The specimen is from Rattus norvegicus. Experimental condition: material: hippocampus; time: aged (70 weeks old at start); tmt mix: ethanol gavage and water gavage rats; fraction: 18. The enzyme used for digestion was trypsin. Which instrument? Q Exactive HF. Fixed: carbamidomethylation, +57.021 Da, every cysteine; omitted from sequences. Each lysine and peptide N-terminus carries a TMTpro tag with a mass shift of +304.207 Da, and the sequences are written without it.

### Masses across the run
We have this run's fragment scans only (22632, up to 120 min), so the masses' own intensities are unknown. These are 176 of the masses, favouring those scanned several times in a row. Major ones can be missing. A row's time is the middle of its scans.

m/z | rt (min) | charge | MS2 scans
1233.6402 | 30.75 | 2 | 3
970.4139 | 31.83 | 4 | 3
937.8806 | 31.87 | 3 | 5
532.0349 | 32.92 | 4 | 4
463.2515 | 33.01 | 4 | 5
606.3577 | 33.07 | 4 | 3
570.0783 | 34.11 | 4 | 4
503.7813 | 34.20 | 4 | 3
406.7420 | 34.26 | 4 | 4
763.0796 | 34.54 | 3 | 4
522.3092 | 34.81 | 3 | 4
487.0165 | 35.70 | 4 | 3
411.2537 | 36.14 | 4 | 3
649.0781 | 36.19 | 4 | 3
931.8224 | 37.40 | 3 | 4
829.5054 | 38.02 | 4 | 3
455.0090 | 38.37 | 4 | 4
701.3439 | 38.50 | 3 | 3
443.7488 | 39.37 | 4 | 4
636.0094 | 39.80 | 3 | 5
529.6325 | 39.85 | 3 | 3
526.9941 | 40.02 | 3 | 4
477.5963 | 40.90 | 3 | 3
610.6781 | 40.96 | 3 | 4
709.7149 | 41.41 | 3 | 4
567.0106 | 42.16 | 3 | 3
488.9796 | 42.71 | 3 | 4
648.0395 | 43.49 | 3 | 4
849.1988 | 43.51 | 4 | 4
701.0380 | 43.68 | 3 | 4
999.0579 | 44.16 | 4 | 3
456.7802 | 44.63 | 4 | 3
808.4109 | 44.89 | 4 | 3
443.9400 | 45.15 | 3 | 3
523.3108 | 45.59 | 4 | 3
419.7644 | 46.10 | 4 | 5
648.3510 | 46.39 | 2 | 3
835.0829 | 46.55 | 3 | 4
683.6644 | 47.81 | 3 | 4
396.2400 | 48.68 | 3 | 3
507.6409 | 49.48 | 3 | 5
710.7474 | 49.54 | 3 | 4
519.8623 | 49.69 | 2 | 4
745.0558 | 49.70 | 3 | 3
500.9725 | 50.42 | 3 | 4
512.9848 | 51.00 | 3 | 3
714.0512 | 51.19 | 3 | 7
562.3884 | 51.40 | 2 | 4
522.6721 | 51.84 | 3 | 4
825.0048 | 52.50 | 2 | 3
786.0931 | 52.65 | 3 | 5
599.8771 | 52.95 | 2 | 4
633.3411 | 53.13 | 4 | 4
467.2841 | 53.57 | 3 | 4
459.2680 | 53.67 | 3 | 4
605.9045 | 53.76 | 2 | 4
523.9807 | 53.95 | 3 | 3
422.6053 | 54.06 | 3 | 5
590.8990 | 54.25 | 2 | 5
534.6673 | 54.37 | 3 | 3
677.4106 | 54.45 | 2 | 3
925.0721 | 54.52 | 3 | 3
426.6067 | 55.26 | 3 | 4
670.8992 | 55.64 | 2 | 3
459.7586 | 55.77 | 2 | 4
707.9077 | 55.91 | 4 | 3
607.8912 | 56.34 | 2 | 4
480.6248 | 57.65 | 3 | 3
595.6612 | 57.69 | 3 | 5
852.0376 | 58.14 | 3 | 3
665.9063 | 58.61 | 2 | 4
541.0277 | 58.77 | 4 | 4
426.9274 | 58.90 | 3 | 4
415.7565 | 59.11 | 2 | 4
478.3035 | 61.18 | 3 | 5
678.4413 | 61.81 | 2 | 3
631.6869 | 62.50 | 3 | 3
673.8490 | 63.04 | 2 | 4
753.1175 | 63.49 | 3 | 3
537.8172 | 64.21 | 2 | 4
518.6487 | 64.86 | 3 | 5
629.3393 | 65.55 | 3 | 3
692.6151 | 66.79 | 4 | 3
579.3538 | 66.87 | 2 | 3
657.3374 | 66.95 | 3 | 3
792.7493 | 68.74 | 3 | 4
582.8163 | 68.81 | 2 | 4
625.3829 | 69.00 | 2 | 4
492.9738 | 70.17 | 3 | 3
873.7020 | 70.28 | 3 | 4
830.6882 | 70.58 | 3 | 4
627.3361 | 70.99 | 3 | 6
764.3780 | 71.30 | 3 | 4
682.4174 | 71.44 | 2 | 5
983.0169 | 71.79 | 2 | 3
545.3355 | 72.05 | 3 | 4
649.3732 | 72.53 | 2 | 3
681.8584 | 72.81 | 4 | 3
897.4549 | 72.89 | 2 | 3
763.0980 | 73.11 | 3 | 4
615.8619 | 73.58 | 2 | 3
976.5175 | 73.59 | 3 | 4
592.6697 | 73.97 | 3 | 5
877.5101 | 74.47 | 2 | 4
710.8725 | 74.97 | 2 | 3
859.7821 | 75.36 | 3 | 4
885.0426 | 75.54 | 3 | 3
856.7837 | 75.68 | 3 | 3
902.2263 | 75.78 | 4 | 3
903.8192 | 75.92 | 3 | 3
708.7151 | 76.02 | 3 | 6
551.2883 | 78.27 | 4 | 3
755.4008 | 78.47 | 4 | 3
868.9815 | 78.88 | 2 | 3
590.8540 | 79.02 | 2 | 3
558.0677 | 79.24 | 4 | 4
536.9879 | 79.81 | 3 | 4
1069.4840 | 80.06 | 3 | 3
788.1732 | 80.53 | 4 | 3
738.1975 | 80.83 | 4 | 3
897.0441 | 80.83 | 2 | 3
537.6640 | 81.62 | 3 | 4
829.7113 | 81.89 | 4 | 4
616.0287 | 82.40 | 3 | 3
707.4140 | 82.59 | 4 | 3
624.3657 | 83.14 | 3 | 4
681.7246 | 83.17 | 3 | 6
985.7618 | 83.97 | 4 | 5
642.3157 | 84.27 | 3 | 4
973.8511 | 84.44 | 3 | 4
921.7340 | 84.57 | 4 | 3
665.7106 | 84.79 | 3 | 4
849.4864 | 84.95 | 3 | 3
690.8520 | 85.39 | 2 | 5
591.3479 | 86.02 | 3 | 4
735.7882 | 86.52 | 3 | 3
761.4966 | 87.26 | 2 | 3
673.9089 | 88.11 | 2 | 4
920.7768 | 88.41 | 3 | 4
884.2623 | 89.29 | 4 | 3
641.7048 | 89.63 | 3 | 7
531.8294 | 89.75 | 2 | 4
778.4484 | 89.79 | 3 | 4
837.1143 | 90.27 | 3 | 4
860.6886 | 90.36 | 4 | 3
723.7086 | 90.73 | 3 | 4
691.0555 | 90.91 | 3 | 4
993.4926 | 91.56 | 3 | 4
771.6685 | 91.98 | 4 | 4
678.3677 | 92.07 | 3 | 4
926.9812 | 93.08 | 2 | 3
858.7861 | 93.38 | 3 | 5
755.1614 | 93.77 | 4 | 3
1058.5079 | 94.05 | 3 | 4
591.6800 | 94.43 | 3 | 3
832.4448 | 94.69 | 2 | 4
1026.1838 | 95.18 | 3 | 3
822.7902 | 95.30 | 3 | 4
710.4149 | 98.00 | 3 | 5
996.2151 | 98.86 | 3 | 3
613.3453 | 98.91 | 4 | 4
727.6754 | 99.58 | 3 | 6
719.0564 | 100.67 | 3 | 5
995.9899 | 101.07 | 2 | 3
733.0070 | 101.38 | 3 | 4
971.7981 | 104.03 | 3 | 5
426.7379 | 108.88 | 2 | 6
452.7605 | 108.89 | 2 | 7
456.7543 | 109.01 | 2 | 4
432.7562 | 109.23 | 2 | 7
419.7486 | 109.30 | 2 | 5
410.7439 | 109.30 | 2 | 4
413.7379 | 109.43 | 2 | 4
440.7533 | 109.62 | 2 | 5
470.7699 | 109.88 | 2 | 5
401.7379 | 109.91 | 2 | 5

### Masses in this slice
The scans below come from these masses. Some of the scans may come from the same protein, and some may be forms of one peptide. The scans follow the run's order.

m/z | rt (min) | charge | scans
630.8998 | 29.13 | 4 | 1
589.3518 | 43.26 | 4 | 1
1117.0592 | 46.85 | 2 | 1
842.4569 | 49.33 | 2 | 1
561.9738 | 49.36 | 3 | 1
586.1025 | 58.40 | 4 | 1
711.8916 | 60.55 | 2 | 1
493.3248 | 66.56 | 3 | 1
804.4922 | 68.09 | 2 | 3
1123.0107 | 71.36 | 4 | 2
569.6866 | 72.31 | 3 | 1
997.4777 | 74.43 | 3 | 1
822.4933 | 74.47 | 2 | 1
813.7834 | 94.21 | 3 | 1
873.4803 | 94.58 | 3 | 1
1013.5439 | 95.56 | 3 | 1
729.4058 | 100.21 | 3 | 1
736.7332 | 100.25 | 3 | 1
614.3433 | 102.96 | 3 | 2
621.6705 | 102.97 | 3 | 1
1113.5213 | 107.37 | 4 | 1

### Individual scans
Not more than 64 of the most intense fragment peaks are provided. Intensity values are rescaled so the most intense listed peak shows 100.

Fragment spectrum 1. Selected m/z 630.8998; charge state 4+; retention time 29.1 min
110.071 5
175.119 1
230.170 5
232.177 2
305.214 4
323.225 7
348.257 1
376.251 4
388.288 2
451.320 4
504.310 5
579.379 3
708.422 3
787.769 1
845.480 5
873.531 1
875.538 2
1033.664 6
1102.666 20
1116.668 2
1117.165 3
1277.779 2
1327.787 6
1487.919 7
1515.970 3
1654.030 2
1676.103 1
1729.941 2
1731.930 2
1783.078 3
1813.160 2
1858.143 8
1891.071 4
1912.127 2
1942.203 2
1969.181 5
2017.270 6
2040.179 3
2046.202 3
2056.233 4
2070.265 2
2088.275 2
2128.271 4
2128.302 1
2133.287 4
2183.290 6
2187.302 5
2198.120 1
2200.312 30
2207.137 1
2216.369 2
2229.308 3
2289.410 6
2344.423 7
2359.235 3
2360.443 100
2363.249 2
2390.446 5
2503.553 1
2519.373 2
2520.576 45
Ranking:
- AQPKPLKHEQK: 90%
From: Nuclear FMR1 interacting protein 2 (Nufip2, D3ZC82)
Fragment assignments:
y1	451.320
y2	579.379
y3	708.422
y4	845.480
y5	1277.779
y7	1487.919
y9	2017.270
b1	376.251
b2	504.310
b4	1033.664
b7	1676.103
b8	1813.160
b9	1942.203
b10	2070.265
y10-NH3	2128.302
a1	348.257
p	2520.576
imm H	110.071
cleaved tag	305.214

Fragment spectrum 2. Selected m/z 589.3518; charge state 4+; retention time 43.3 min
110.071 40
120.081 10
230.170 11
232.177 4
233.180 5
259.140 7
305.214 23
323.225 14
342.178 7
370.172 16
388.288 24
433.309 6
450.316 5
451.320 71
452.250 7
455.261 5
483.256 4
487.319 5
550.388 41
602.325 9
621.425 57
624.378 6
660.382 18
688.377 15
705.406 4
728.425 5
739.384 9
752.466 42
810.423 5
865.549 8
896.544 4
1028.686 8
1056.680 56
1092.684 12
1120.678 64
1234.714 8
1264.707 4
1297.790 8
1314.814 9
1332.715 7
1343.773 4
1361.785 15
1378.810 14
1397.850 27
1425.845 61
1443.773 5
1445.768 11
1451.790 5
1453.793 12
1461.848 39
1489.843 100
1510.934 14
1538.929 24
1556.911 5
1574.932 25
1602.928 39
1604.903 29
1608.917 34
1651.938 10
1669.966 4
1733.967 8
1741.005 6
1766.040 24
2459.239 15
Ranking:
- M(ox)VHKPSGQIMAVK: 99%
From: mitogen-activated protein kinase kinase (Map2k4, A0ABK0L269)
Fragment assignments:
y1	451.320
y2	550.388
y3	621.425
y4	752.466
y5	865.549
y9	1234.714
b1	452.250
b3	688.377
b4	1120.678
b7	1361.785
b8	1489.843
b9	1602.928
b10	1733.967
y1-H2O	433.309
b2-CH4SO	487.319
b3-CH4SO	624.378
b4-CH4SO	1056.680
b7-CH4SO	1297.790
b7-H2O	1343.773
b8-CH4SO	1425.845
b9-CH4SO	1538.929
b10-CH4SO	1669.966
b11-CH4SO	1741.005
a3	660.382
a4	1092.684
a8	1461.848
a9	1574.932
PSGQ internal	370.172
PSGQI internal	483.256
imm H	110.071
cleaved tag	305.214

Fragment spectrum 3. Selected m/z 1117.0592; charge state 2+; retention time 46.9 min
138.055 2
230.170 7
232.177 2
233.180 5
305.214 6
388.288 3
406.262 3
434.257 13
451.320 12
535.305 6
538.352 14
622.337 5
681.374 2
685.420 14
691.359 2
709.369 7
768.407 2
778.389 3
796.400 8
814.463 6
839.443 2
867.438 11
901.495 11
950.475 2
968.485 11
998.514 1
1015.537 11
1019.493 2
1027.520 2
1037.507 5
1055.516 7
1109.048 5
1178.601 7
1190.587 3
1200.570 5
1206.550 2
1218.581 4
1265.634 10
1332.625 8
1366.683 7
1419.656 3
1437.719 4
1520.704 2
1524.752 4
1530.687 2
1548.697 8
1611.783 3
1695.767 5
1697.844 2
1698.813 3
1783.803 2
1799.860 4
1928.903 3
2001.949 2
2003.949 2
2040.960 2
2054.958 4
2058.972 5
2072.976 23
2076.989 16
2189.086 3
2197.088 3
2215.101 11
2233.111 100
Ranking:
- ETSSSATSYNSEFSK: 99%
From: Exocyst complex component 7 (Exoc7, O54922)
Fragment assignments:
y1	451.320
y2	538.352
y3	685.420
y4	814.463
y5	901.495
y6	1015.537
y7	1178.601
y8	1265.634
y9	1366.683
y10	1437.719
y11	1524.752
y12	1611.783
y13	1698.813
y14	1799.860
b1	434.257
b2	535.305
b3	622.337
b4	709.369
b5	796.400
b6	867.438
b7	968.485
b8	1055.516
b9	1218.581
b10	1332.625
b11	1419.656
b12	1548.697
b13	1695.767
y6-NH3	998.514
b4-H2O	691.359
b5-H2O	778.389
b7-H2O	950.475
b8-H2O	1037.507
b9-H2O	1200.570
b12-H2O	1530.687
a1	406.262
a4	681.374
a5	768.407
a6	839.443
a8	1027.520
a9	1190.587
a12	1520.704
p	2233.111
cleaved tag	305.214

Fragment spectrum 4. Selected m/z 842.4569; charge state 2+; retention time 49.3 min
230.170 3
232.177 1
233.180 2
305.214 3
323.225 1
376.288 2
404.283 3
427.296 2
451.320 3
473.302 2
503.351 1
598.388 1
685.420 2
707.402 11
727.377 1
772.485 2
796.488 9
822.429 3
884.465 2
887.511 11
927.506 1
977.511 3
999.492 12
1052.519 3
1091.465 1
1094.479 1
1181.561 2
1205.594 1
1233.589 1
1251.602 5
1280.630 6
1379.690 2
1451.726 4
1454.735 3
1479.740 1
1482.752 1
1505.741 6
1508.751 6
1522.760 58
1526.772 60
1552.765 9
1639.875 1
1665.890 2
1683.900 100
Ranking:
- VVETEDAYK, carrying a sodium ion in place of a proton (+21.982 Da) at an undetermined site: 40%
From: Ras-related protein Rab-35 (Rab35, Q5U316), if the peptide is right
Fragment assignments:
y1	451.320
y3	685.420
y6	1052.519
y7	1181.561
y8	1280.630
b1	404.283
b2	503.351
b5	884.465
b6	999.492
b8	1233.589
a1	376.288
a8	1205.594
p	1683.900
cleaved tag	305.214

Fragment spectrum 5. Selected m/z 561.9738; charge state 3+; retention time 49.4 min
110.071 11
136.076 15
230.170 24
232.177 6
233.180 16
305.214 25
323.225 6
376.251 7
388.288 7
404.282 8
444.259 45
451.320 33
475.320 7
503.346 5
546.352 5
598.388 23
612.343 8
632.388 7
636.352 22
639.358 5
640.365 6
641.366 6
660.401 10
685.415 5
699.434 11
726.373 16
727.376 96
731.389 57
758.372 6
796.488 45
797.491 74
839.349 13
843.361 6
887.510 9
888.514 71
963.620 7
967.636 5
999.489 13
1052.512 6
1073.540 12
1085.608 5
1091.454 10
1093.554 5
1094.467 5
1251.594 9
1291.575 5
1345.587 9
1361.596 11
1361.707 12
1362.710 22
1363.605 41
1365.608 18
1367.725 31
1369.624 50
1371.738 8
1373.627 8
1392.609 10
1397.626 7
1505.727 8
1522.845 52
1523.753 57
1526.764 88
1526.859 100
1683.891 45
Ranking:
- VVETEDAYK with a sodium ion in place of a proton (+21.982 Da); the site is not settled: 40%
From: Ras-related protein Rab-35 (Rab35, Q5U316), if the peptide is right
Fragment assignments:
y1	451.320
y3	685.415
y6	1052.512
b1	404.282
b2	503.346
b3	632.388
b6	999.489
p	1683.891
imm Y	136.076
cleaved tag	305.214

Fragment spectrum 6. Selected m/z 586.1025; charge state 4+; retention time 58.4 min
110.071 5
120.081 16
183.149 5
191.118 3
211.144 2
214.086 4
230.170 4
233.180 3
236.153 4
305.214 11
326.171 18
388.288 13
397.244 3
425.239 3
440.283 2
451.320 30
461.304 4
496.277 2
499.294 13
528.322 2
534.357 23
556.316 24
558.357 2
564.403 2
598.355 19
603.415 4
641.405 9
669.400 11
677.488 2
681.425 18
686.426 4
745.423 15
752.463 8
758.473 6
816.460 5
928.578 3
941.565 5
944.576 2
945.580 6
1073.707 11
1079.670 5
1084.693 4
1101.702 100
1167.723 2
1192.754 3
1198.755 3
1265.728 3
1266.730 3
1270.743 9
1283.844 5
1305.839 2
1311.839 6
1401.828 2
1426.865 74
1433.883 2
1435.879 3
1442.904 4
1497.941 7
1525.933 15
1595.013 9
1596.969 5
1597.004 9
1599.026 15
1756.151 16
Ranking:
- GHGLKPLDVAFM(ox)K: 99%
From: Septin-2 (Septin2, Q91Y81)
Fragment assignments:
y1	451.320
y2	598.355
y3	745.423
y4	816.460
b2	499.294
b3	556.316
b4	669.400
b5	1101.702
b6	1198.755
b7	1311.839
b8	1426.865
b9	1525.933
b10	1596.969
y2-CH4SO	534.357
y3-CH4SO	681.425
y4-CH4SO	752.463
a3	528.322
a4	641.405
a5	1073.707
a7	1283.844
a9	1497.941
PL-CO internal	183.149
PL internal	211.144
PLD internal	326.171
PLDV internal	425.239
PLDVA internal	496.277
GLK internal	603.415
KPLD internal	758.473
imm H	110.071
imm F	120.081
cleaved tag	305.214

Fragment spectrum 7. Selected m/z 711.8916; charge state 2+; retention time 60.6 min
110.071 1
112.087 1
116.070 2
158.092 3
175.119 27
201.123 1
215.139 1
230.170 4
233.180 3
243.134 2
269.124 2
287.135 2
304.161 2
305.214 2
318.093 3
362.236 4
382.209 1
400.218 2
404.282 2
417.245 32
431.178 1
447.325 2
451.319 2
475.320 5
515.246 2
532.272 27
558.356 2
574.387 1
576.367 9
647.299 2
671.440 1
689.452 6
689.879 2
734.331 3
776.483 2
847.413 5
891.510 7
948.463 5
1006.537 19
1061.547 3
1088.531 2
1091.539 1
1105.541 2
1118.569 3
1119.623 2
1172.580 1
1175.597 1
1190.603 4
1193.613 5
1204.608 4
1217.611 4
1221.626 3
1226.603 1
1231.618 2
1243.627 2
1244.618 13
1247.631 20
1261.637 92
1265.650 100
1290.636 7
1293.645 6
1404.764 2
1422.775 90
Ranking:
- GLTLSDDLER: 99%
From: Eukaryotic translation initiation factor 5 (Eif5, Q07205)
Fragment assignments:
y1	175.119
y2	304.161
y3	417.245
y4	532.272
y5	647.299
y6	734.331
y7	847.413
y8	948.463
y9	1061.547
b1	362.236
b2	475.320
b3	576.367
b4	689.452
b5	776.483
b6	891.510
b7	1006.537
b8	1119.623
y1-NH3	158.092
y2-NH3	287.135
y3-NH3	400.218
y4-NH3	515.246
b3-H2O	558.356
b4-H2O	671.440
a2	447.325
p	1422.775
SDD internal	318.093
LSDD internal	431.178
imm R-NH3	112.087
cleaved tag	305.214

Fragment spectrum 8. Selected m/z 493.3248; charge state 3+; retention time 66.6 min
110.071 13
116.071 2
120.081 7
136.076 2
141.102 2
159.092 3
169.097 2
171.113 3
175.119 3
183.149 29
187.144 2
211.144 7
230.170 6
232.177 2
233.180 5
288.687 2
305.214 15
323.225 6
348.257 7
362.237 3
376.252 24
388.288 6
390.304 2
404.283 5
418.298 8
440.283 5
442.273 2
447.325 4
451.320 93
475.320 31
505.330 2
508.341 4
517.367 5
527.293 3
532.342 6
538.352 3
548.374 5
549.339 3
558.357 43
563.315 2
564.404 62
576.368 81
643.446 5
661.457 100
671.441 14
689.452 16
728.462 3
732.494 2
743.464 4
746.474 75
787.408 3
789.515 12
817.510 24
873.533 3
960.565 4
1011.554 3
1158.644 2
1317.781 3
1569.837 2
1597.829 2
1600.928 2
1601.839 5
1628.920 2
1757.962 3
Ranking:
- AVTLGAPLK: 99%
From: Metal transporter (Cnnm3, D4ACK7)
Fragment assignments:
y1	451.320
y2	564.404
y3	661.457
y4	732.494
y5	789.515
b1	376.252
b2	475.320
b3	576.368
b4	689.452
b5	746.474
b6	817.510
y3-H2O	643.446
b3-H2O	558.357
b4-H2O	671.441
b5-H2O	728.462
a1	348.257
a2	447.325
a3	548.374
AP-CO internal	141.102
AP internal	169.097
LG internal	171.113
PL-CO internal	183.149
PL internal	211.144
cleaved tag	305.214

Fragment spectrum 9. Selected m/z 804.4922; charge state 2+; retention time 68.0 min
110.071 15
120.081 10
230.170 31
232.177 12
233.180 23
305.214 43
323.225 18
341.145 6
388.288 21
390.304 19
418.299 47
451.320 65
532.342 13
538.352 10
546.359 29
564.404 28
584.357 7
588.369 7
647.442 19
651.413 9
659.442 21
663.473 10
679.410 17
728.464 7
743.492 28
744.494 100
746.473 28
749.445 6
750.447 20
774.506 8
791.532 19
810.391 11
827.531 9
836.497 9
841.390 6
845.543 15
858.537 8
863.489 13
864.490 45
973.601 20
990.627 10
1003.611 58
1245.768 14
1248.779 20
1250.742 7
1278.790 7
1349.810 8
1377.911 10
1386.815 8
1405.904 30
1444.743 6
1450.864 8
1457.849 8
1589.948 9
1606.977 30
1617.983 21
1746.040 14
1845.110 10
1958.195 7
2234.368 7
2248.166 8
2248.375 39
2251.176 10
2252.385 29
Ranking:
- LNFANPPVK: 99%
From: mitogen-activated protein kinase kinase (Map2k4, A0ABK0L269)
Fragment assignments:
y1	451.320
y3	647.442
y4	744.494
y5	858.537
b1	418.299
b2	532.342
b3	679.410
b4	750.447
b5	864.490
a1	390.304
a3	651.413
a5	836.497
imm F	120.081
cleaved tag	305.214
Apparently also in the isolation window: LQLSVQKPDQVIK, charge 3, m/z 803.51; its peaks: b2 546.359, y2 564.404, b3 659.442, y3 663.473, b4 746.473, y4 791.532, b5 845.543, b6 973.601, y6 1003.611, b7 1405.904, b9 1617.983, b10 1746.040, b11 1845.110, b12 1958.195

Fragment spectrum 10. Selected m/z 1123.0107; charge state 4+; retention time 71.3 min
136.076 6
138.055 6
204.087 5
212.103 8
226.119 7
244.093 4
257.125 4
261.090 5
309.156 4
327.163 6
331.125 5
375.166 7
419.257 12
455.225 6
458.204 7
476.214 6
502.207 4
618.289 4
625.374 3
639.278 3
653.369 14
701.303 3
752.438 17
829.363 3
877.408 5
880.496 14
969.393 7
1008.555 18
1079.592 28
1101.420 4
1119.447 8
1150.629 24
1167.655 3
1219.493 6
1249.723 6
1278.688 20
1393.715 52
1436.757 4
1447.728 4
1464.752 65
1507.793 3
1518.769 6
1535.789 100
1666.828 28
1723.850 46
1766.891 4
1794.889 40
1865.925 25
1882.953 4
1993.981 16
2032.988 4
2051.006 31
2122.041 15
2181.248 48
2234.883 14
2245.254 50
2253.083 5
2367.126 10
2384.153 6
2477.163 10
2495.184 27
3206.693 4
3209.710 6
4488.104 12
Ranking:
- NPHVQQAAQN(deam)AAMGAAQGAMNQPQTQYSATPNYTYSNEM: 98%
From: a variant or close relative of Secretory carrier-associated membrane protein 5 (Scamp5, Q9JKE3)
Fragment assignments:
y10	1219.493
b1	419.257
b3	653.369
b4	752.438
b5	880.496
b6	1008.555
b7	1079.592
b8	1150.629
b9	1278.688
b10	1393.715
b11	1464.752
b12	1535.789
b13	1666.828
b14	1723.850
b15	1794.889
b16	1865.925
b17	1993.981
b18	2051.006
b19	2122.041
b20	2253.083
b21	2367.126
b22	2495.184
y2-H2O	261.090
y9-NH3	1101.420
b11-NH3	1447.728
b12-NH3	1518.769
b18-H2O	2032.988
b22-H2O	2477.163
a3	625.374
a11	1436.757
a12	1507.793
a15	1766.891
PN internal	212.103
QP internal	226.119
QN(deam) internal	244.093
QQ internal	257.125
SNE internal	331.125
PNY internal	375.166
QPQT internal	455.225
TPNY internal	476.214
PQTQY internal	618.289
PNYTY internal	639.278
imm Y	136.076

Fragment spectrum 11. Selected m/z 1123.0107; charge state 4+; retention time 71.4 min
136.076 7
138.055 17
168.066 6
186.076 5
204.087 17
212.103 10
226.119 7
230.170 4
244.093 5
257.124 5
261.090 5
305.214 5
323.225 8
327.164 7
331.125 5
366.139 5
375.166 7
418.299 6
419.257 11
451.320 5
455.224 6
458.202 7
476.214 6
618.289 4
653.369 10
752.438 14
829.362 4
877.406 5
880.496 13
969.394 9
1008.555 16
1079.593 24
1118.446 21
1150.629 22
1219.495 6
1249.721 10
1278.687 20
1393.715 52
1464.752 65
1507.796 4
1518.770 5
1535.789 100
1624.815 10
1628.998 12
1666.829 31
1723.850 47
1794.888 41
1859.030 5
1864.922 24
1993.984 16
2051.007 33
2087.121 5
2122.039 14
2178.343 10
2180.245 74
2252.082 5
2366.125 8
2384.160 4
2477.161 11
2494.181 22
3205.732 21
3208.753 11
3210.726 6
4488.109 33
The same precursor as scan 10 and at about the same time. Recurring here: that scan's b12, b13, b14, b15, b17, b18, b19 and y10.
Ranking:
- NPHVQQAAQN(deam)AAMGAAQGAMNQPQTQYSATPNYTYSNEM: 98%
From: a variant or close relative of Secretory carrier-associated membrane protein 5 (Scamp5, Q9JKE3)
Fragment assignments:
y9	1118.446
y10	1219.495
b1	419.257
b3	653.369
b4	752.438
b5	880.496
b6	1008.555
b7	1079.593
b8	1150.629
b9	1278.687
b10	1393.715
b11	1464.752
b12	1535.789
b13	1666.829
b14	1723.850
b15	1794.888
b17	1993.984
b18	2051.007
b19	2122.039
y2-H2O	261.090
b12-NH3	1518.770
b22-H2O	2477.161
a12	1507.796
PN internal	212.103
QP internal	226.119
QN(deam) internal	244.093
QQ internal	257.124
PQT internal	327.164
SNE internal	331.125
PNY internal	375.166
QPQT internal	455.224
TPNY internal	476.214
PQTQY internal	618.289
imm Y	136.076
cleaved tag	305.214

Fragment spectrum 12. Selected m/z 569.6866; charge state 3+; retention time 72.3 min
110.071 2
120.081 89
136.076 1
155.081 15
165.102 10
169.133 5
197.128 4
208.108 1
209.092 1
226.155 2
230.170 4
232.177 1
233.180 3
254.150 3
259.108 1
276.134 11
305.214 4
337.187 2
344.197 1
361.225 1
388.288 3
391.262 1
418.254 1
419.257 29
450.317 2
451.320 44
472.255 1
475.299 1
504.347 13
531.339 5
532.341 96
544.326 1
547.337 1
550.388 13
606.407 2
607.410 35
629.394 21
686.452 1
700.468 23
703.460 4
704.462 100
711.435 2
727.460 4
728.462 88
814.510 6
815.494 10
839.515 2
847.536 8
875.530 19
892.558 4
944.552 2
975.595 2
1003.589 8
Ranking:
- NLPVFQPGVK: 99%
From: Exocyst complex component 7 (Exoc7, O54922)
Fragment assignments:
y1	451.320
y2	550.388
y3	607.410
y4	704.462
b1	419.257
b2	532.341
b3	629.394
b4	728.462
b5	875.530
b6	1003.589
y4-H2O	686.452
y5-NH3	815.494
b4-NH3	711.435
a1	391.262
a2	504.347
a4	700.468
a5	847.536
a6	975.595
PG internal	155.081
PV-CO internal	169.133
PV internal	197.128
PGV internal	254.150
FQ internal	276.134
PVF internal	344.197
PVFQ internal	472.255
imm F	120.081
cleaved tag	305.214

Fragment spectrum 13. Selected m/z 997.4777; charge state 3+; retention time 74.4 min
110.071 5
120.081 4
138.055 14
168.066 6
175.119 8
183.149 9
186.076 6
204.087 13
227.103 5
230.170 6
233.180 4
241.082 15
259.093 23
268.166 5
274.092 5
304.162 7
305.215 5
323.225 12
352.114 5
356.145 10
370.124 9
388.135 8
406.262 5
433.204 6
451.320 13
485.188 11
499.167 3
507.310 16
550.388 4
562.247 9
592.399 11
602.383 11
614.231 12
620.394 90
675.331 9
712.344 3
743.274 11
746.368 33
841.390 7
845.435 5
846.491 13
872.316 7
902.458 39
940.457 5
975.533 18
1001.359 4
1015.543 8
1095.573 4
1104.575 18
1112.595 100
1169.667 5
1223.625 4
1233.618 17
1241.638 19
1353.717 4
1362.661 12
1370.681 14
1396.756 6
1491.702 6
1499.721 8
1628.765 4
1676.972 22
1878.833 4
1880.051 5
Ranking:
- TTIPEEEEEEEEEPIGVAIEEER: 99%
From: Lamin-B1 (Lmnb1, G3V7U4)
Fragment assignments:
y1	175.119
y2	304.162
y3	433.204
y4	562.247
y5	675.331
y6	746.368
y7	845.435
y8	902.458
y9	1015.543
y10	1112.595
y11	1241.638
y12	1370.681
y13	1499.721
y14	1628.765
b1	406.262
b2	507.310
b3	620.394
b5	846.491
b6	975.533
b7	1104.575
b8	1233.618
b9	1362.661
b10	1491.702
b13	1878.833
y10-NH3	1095.573
y11-H2O	1223.625
b3-H2O	602.383
a3	592.399
PE internal	227.103
EE-H2O internal	241.082
EE internal	259.093
PIG internal	268.166
PEE internal	356.145
EEE-H2O internal	370.124
EEE internal	388.135
PEEE internal	485.188
PEEEE internal	614.231
PEEEEE internal	743.274
cleaved tag	305.215

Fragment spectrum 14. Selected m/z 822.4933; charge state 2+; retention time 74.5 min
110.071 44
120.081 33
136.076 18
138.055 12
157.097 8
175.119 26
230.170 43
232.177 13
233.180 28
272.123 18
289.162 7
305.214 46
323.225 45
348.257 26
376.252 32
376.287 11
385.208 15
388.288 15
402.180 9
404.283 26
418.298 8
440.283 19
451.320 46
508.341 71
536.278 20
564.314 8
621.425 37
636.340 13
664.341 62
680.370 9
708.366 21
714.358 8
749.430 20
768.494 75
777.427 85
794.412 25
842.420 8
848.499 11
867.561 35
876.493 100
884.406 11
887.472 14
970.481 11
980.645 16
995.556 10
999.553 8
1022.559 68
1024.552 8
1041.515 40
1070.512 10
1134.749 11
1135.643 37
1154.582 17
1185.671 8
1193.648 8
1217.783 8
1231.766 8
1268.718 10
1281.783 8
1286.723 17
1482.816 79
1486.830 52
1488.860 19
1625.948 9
Ranking:
- ACQLVFIGK: 99%
From: Zinc-regulated GTPase metalloprotein activator 1 (Zng1, Q99MB4)
Fragment assignments:
y1	451.320
y2	508.341
y3	621.425
y4	768.494
y5	867.561
y6	980.645
b1	376.252
b2	536.278
b3	664.341
b4	777.427
b5	876.493
a1	348.257
a3	636.340
a4	749.430
a5	848.499
CQL internal	402.180
imm F	120.081
cleaved tag	305.214

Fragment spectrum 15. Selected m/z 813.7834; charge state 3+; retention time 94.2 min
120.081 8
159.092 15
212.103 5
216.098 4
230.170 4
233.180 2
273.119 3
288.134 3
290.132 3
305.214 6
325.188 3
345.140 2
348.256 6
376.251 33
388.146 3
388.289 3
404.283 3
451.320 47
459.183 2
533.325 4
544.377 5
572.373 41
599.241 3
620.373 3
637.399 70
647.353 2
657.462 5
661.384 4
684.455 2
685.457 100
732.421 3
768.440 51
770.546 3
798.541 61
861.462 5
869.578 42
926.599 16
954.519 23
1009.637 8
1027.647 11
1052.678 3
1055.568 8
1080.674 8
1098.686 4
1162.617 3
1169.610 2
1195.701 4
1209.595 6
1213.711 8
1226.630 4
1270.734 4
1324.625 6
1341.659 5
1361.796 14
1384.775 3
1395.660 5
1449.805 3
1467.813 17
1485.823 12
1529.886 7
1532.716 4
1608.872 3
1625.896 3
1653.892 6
Ranking:
- APVLLAGTADGNTWMWK: 99%
From: Angio-associated, migratory cell protein (Aamp, G3V7V2)
Fragment assignments:
y1	451.320
y2	637.399
y3	768.440
y4	954.519
y5	1055.568
y6	1169.610
y7	1226.630
y8	1341.659
b1	376.251
b3	572.373
b4	685.457
b5	798.541
b6	869.578
b7	926.599
b8	1027.647
b9	1098.686
b10	1213.711
b11	1270.734
b12	1384.775
b13	1485.823
y2-NH3	620.373
y7-NH3	1209.595
y8-NH3	1324.625
y9-NH3	1395.660
b8-H2O	1009.637
b9-H2O	1080.674
b10-H2O	1195.701
b13-H2O	1467.813
b14-H2O	1653.892
a1	348.256
a3	544.377
a4	657.462
a5	770.546
NT internal	216.098
GNT internal	273.119
TW internal	288.134
GTAD internal	345.140
DGNT internal	388.146
imm W	159.092
cleaved tag	305.214

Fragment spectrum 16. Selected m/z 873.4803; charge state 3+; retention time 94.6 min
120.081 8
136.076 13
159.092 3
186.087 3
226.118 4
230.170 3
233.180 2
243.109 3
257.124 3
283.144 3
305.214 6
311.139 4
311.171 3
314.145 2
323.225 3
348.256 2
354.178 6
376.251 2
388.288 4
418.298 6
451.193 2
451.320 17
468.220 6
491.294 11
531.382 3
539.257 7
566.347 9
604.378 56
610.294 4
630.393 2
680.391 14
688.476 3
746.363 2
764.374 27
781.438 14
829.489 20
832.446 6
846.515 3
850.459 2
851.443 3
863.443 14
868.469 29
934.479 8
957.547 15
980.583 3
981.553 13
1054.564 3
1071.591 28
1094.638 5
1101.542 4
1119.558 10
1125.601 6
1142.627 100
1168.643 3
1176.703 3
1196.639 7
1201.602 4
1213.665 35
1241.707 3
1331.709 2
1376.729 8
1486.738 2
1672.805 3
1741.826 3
Ranking: no reliable match

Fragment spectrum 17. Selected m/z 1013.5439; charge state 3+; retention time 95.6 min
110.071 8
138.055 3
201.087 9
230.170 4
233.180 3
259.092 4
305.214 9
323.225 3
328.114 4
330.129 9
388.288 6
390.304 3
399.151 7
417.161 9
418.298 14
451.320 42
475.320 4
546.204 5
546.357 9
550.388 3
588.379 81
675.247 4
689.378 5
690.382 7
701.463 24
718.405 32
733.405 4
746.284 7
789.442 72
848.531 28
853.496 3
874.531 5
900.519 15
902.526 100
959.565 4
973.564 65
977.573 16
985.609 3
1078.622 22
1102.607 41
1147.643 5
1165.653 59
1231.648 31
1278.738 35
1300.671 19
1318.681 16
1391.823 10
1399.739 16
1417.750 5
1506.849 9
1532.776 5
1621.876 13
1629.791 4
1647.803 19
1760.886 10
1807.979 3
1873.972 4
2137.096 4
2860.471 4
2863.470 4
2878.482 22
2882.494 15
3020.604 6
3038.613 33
Ranking:
- LGAGDAIAEESVDDIISTEFIHK: 99%
From: Mitoguardin 1 (Miga1, A0A0G2K2T2)
Fragment assignments:
y1	451.320
y2	588.379
y3	701.463
y4	848.531
y5	977.573
y6	1078.622
y7	1165.653
y8	1278.738
y9	1391.823
y10	1506.849
y11	1621.876
y13	1807.979
y16	2137.096
b1	418.298
b2	475.320
b3	546.357
b5	718.405
b6	789.442
b7	902.526
b8	973.564
b9	1102.607
b10	1231.648
b11	1318.681
b12	1417.750
b13	1532.776
b14	1647.803
b15	1760.886
b16	1873.972
y5-H2O	959.565
y7-H2O	1147.643
b11-H2O	1300.671
b12-H2O	1399.739
b14-H2O	1629.791
a1	390.304
a7	874.531
p	3038.613
AE internal	201.087
EE internal	259.092
AEE internal	330.129
AEES internal	417.161
imm H	110.071
cleaved tag	305.214

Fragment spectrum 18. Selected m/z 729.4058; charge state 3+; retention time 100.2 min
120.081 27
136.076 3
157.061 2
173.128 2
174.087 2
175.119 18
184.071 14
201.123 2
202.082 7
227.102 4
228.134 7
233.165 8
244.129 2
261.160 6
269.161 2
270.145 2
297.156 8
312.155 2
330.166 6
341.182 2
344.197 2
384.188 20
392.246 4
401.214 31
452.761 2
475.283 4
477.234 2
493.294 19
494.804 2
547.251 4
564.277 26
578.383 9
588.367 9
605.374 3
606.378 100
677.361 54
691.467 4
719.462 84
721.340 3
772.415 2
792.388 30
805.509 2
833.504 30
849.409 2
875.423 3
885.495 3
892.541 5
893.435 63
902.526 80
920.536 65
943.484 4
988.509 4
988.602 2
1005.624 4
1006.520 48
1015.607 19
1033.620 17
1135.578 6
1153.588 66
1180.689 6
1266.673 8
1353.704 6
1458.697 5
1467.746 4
Ranking:
- STLINSLFLTDLYPER: 99%
From: Septin-2 (Septin2, Q91Y81)
Fragment assignments:
y1	175.119
y3	401.214
y4	564.277
y5	677.361
y6	792.388
y7	893.435
y8	1006.520
y9	1153.588
y10	1266.673
y11	1353.704
y12	1467.746
b1	392.246
b2	493.294
b3	606.378
b4	719.462
b5	833.504
b6	920.536
b7	1033.620
b8	1180.689
y3-NH3	384.188
y4-NH3	547.251
y7-H2O	875.423
y8-H2O	988.509
y9-H2O	1135.578
b2-H2O	475.283
b3-H2O	588.367
b6-H2O	902.526
b7-H2O	1015.607
a3	578.383
a4	691.467
a5	805.509
a6	892.541
a7	1005.624
SL-CO internal	173.128
NS-CO internal	174.087
NS-H2O internal	184.071
SL internal	201.123
NS internal	202.082
PE internal	227.102
IN internal	228.134
LF-CO internal	233.165
LF internal	261.160
LTD-H2O internal	312.155
LTD internal	330.166
FLTD internal	477.234
imm F	120.081
imm Y	136.076

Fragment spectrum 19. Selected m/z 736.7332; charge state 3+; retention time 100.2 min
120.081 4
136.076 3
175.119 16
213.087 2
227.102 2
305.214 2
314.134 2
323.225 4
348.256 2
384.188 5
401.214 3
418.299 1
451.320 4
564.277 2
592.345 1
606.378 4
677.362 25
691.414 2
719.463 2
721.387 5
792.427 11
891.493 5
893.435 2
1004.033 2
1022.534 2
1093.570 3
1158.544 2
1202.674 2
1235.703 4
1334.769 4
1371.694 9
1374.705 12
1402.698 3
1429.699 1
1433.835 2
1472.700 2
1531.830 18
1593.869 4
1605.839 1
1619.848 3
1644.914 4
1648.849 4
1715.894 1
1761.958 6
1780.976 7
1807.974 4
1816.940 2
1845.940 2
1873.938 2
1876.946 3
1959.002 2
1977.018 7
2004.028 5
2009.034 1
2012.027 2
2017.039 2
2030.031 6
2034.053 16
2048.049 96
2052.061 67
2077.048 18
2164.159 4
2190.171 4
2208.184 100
Ranking: not identified

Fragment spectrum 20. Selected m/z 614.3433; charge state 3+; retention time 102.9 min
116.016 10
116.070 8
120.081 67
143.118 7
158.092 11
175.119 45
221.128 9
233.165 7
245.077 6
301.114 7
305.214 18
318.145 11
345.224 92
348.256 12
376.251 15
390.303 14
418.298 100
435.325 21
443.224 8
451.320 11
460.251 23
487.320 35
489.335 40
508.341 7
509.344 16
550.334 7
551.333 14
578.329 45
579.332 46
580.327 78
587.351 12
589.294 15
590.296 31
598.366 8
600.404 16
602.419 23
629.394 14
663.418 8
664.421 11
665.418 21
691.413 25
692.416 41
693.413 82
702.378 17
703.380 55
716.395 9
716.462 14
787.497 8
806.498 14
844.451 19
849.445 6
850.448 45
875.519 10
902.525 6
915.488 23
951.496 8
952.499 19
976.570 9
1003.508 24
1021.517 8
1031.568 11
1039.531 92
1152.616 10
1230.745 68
Ranking:
- LCLISTFLEDGIR: 99%
From: Surfeit locus protein 1 (Surf4, A0A8L2UMZ7)
Fragment assignments:
y1	175.119
y3	345.224
y4	460.251
y5	589.294
y6	702.378
y7	849.445
b1	418.298
b2	578.329
b3	691.413
y1-NH3	158.092
y4-NH3	443.224
a1	390.303
a2	550.334
a3	663.418
imm F	120.081
cleaved tag	305.214

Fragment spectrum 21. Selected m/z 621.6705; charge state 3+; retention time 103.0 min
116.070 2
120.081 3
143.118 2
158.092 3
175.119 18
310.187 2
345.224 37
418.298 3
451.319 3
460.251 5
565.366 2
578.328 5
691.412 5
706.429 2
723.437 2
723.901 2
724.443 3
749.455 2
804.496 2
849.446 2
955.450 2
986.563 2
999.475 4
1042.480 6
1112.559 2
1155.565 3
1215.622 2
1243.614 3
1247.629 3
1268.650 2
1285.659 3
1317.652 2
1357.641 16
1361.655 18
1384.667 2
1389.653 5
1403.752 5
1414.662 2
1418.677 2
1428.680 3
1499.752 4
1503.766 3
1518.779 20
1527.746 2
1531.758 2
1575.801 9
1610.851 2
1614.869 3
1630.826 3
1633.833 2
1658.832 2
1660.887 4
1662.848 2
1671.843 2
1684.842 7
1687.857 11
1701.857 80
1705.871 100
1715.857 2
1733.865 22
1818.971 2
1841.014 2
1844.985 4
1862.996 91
Against scan 20, the neutral mass is about 21.98 Da heavier. Shared peaks include that scan's b1, b2, b3, y1, y3 and y4.
Ranking:
- LCLISTFLEDGIR with a sodium ion in place of a proton (+21.982 Da) (unlocalised): 90%
From: Surfeit locus protein 1 (Surf4, A0A8L2UMZ7)
Fragment assignments:
y1	175.119
y3	345.224
y4	460.251
b1	418.298
b2	578.328
b3	691.412
b4	804.496
b9	1403.752
b10	1518.779
b11	1575.801
y1-NH3	158.092
y8-NH3	955.450
y9-NH3	1042.480
y10-NH3	1155.565
y11-NH3	1268.650
y12-NH3	1428.680
p	1862.996
imm F	120.081

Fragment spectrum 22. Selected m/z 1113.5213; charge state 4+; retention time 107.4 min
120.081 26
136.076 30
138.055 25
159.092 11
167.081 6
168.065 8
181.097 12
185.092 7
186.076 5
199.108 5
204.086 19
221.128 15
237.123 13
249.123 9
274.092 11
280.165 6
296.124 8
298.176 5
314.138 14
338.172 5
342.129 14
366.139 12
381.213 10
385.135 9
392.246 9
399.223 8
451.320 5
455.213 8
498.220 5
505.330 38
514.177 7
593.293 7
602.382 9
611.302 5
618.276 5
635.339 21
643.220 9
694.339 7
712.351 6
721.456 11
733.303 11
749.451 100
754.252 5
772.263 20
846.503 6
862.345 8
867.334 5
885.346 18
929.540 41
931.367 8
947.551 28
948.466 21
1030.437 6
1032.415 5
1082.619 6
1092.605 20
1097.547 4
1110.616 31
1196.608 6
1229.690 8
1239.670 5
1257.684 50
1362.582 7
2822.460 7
Ranking:
- SLPFPTYFPDGDEEELPEDLYDESVWQPSEPSITFA: 90%
From: Large ribosomal subunit protein uL3m (Mrpl3, A6I2M4)
Fragment assignments:
y2	237.123
y3	338.172
y6	635.339
y9	948.466
b1	392.246
b2	505.330
b3	602.382
b4	749.451
b5	846.503
b6	947.551
b7	1110.616
b8	1257.684
b6-H2O	929.540
b7-H2O	1092.605
b8-H2O	1239.670
a4	721.456
a7	1082.619
a8	1229.690
PS-H2O internal	167.081
PT-H2O internal	181.097
PS internal	185.092
PT internal	199.108
TF-CO internal	221.128
TF internal	249.123
PSI-H2O internal	280.165
PSI internal	298.176
PED internal	342.129
PDGD internal	385.135
PSIT internal	399.223
LPED internal	455.213
PSEPS internal	498.220
PDGDE internal	514.177
PSEPSI internal	611.302
PEDLY internal	618.276
PDGDEE internal	643.220
PEDLYD internal	733.303
imm F	120.081
imm Y	136.076
imm W	159.092

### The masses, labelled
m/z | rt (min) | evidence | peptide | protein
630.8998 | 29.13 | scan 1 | AQPKPLKHEQK | Nufip2
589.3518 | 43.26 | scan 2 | M(ox)VHKPSGQIMAVK | Map2k4
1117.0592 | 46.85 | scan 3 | ETSSSATSYNSEFSK | Exoc7
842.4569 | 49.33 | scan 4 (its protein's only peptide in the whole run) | VVETEDAYK with a sodium ion in place of a proton (+21.982 Da) (unlocalised) (only a guess) | Rab35, if the peptide is right (rests on one peptide)
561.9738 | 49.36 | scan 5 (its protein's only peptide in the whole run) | VVETEDAYK, carrying a sodium ion in place of a proton (+21.982 Da) at an undetermined site (only a guess) | Rab35, if the peptide is right (rests on one peptide)
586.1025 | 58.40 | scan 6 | GHGLKPLDVAFM(ox)K | Septin2
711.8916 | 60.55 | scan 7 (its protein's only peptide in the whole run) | GLTLSDDLER | Eif5 (rests on one peptide)
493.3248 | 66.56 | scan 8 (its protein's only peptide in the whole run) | AVTLGAPLK | Cnnm3 (rests on one peptide)
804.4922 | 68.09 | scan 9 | LNFANPPVK | Map2k4
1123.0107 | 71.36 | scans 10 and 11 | NPHVQQAAQN(deam)AAMGAAQGAMNQPQTQYSATPNYTYSNEM | a variant or close relative of Scamp5
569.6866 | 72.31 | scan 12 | NLPVFQPGVK | Exoc7
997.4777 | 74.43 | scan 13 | TTIPEEEEEEEEEPIGVAIEEER | Lmnb1
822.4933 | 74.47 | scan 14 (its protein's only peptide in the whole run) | ACQLVFIGK | Zng1 (rests on one peptide)
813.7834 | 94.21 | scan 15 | APVLLAGTADGNTWMWK | Aamp
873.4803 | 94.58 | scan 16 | not assigned | -
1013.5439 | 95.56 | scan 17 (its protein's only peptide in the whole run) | LGAGDAIAEESVDDIISTEFIHK | Miga1 (rests on one peptide)
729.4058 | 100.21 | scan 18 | STLINSLFLTDLYPER | Septin2
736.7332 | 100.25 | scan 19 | not assigned | -
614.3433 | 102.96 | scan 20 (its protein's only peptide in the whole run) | LCLISTFLEDGIR | Surf4 (rests on one peptide)
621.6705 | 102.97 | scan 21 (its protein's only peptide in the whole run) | LCLISTFLEDGIR with a sodium ion in place of a proton (+21.982 Da) (unlocalised) | Surf4 (rests on one peptide)
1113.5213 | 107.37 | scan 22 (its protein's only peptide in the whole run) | SLPFPTYFPDGDEEELPEDLYDESVWQPSEPSITFA | Mrpl3 (rests on one peptide)

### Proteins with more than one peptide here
- Scans 2 and 9: 2 peptides of mitogen-activated protein kinase kinase (Map2k4, A0ABK0L269). These scans cover residues 44-52 and 155-167 of its 435 residues.
- Scans 3 and 12: 2 peptides of Exocyst complex component 7 (Exoc7, O54922). These scans cover residues 446-460 and 552-561 of its 653 residues.
- Scans 6 and 18: 2 peptides of Septin-2 (Septin2, Q91Y81). These scans cover residues 51-66 and 157-169 of its 361 residues.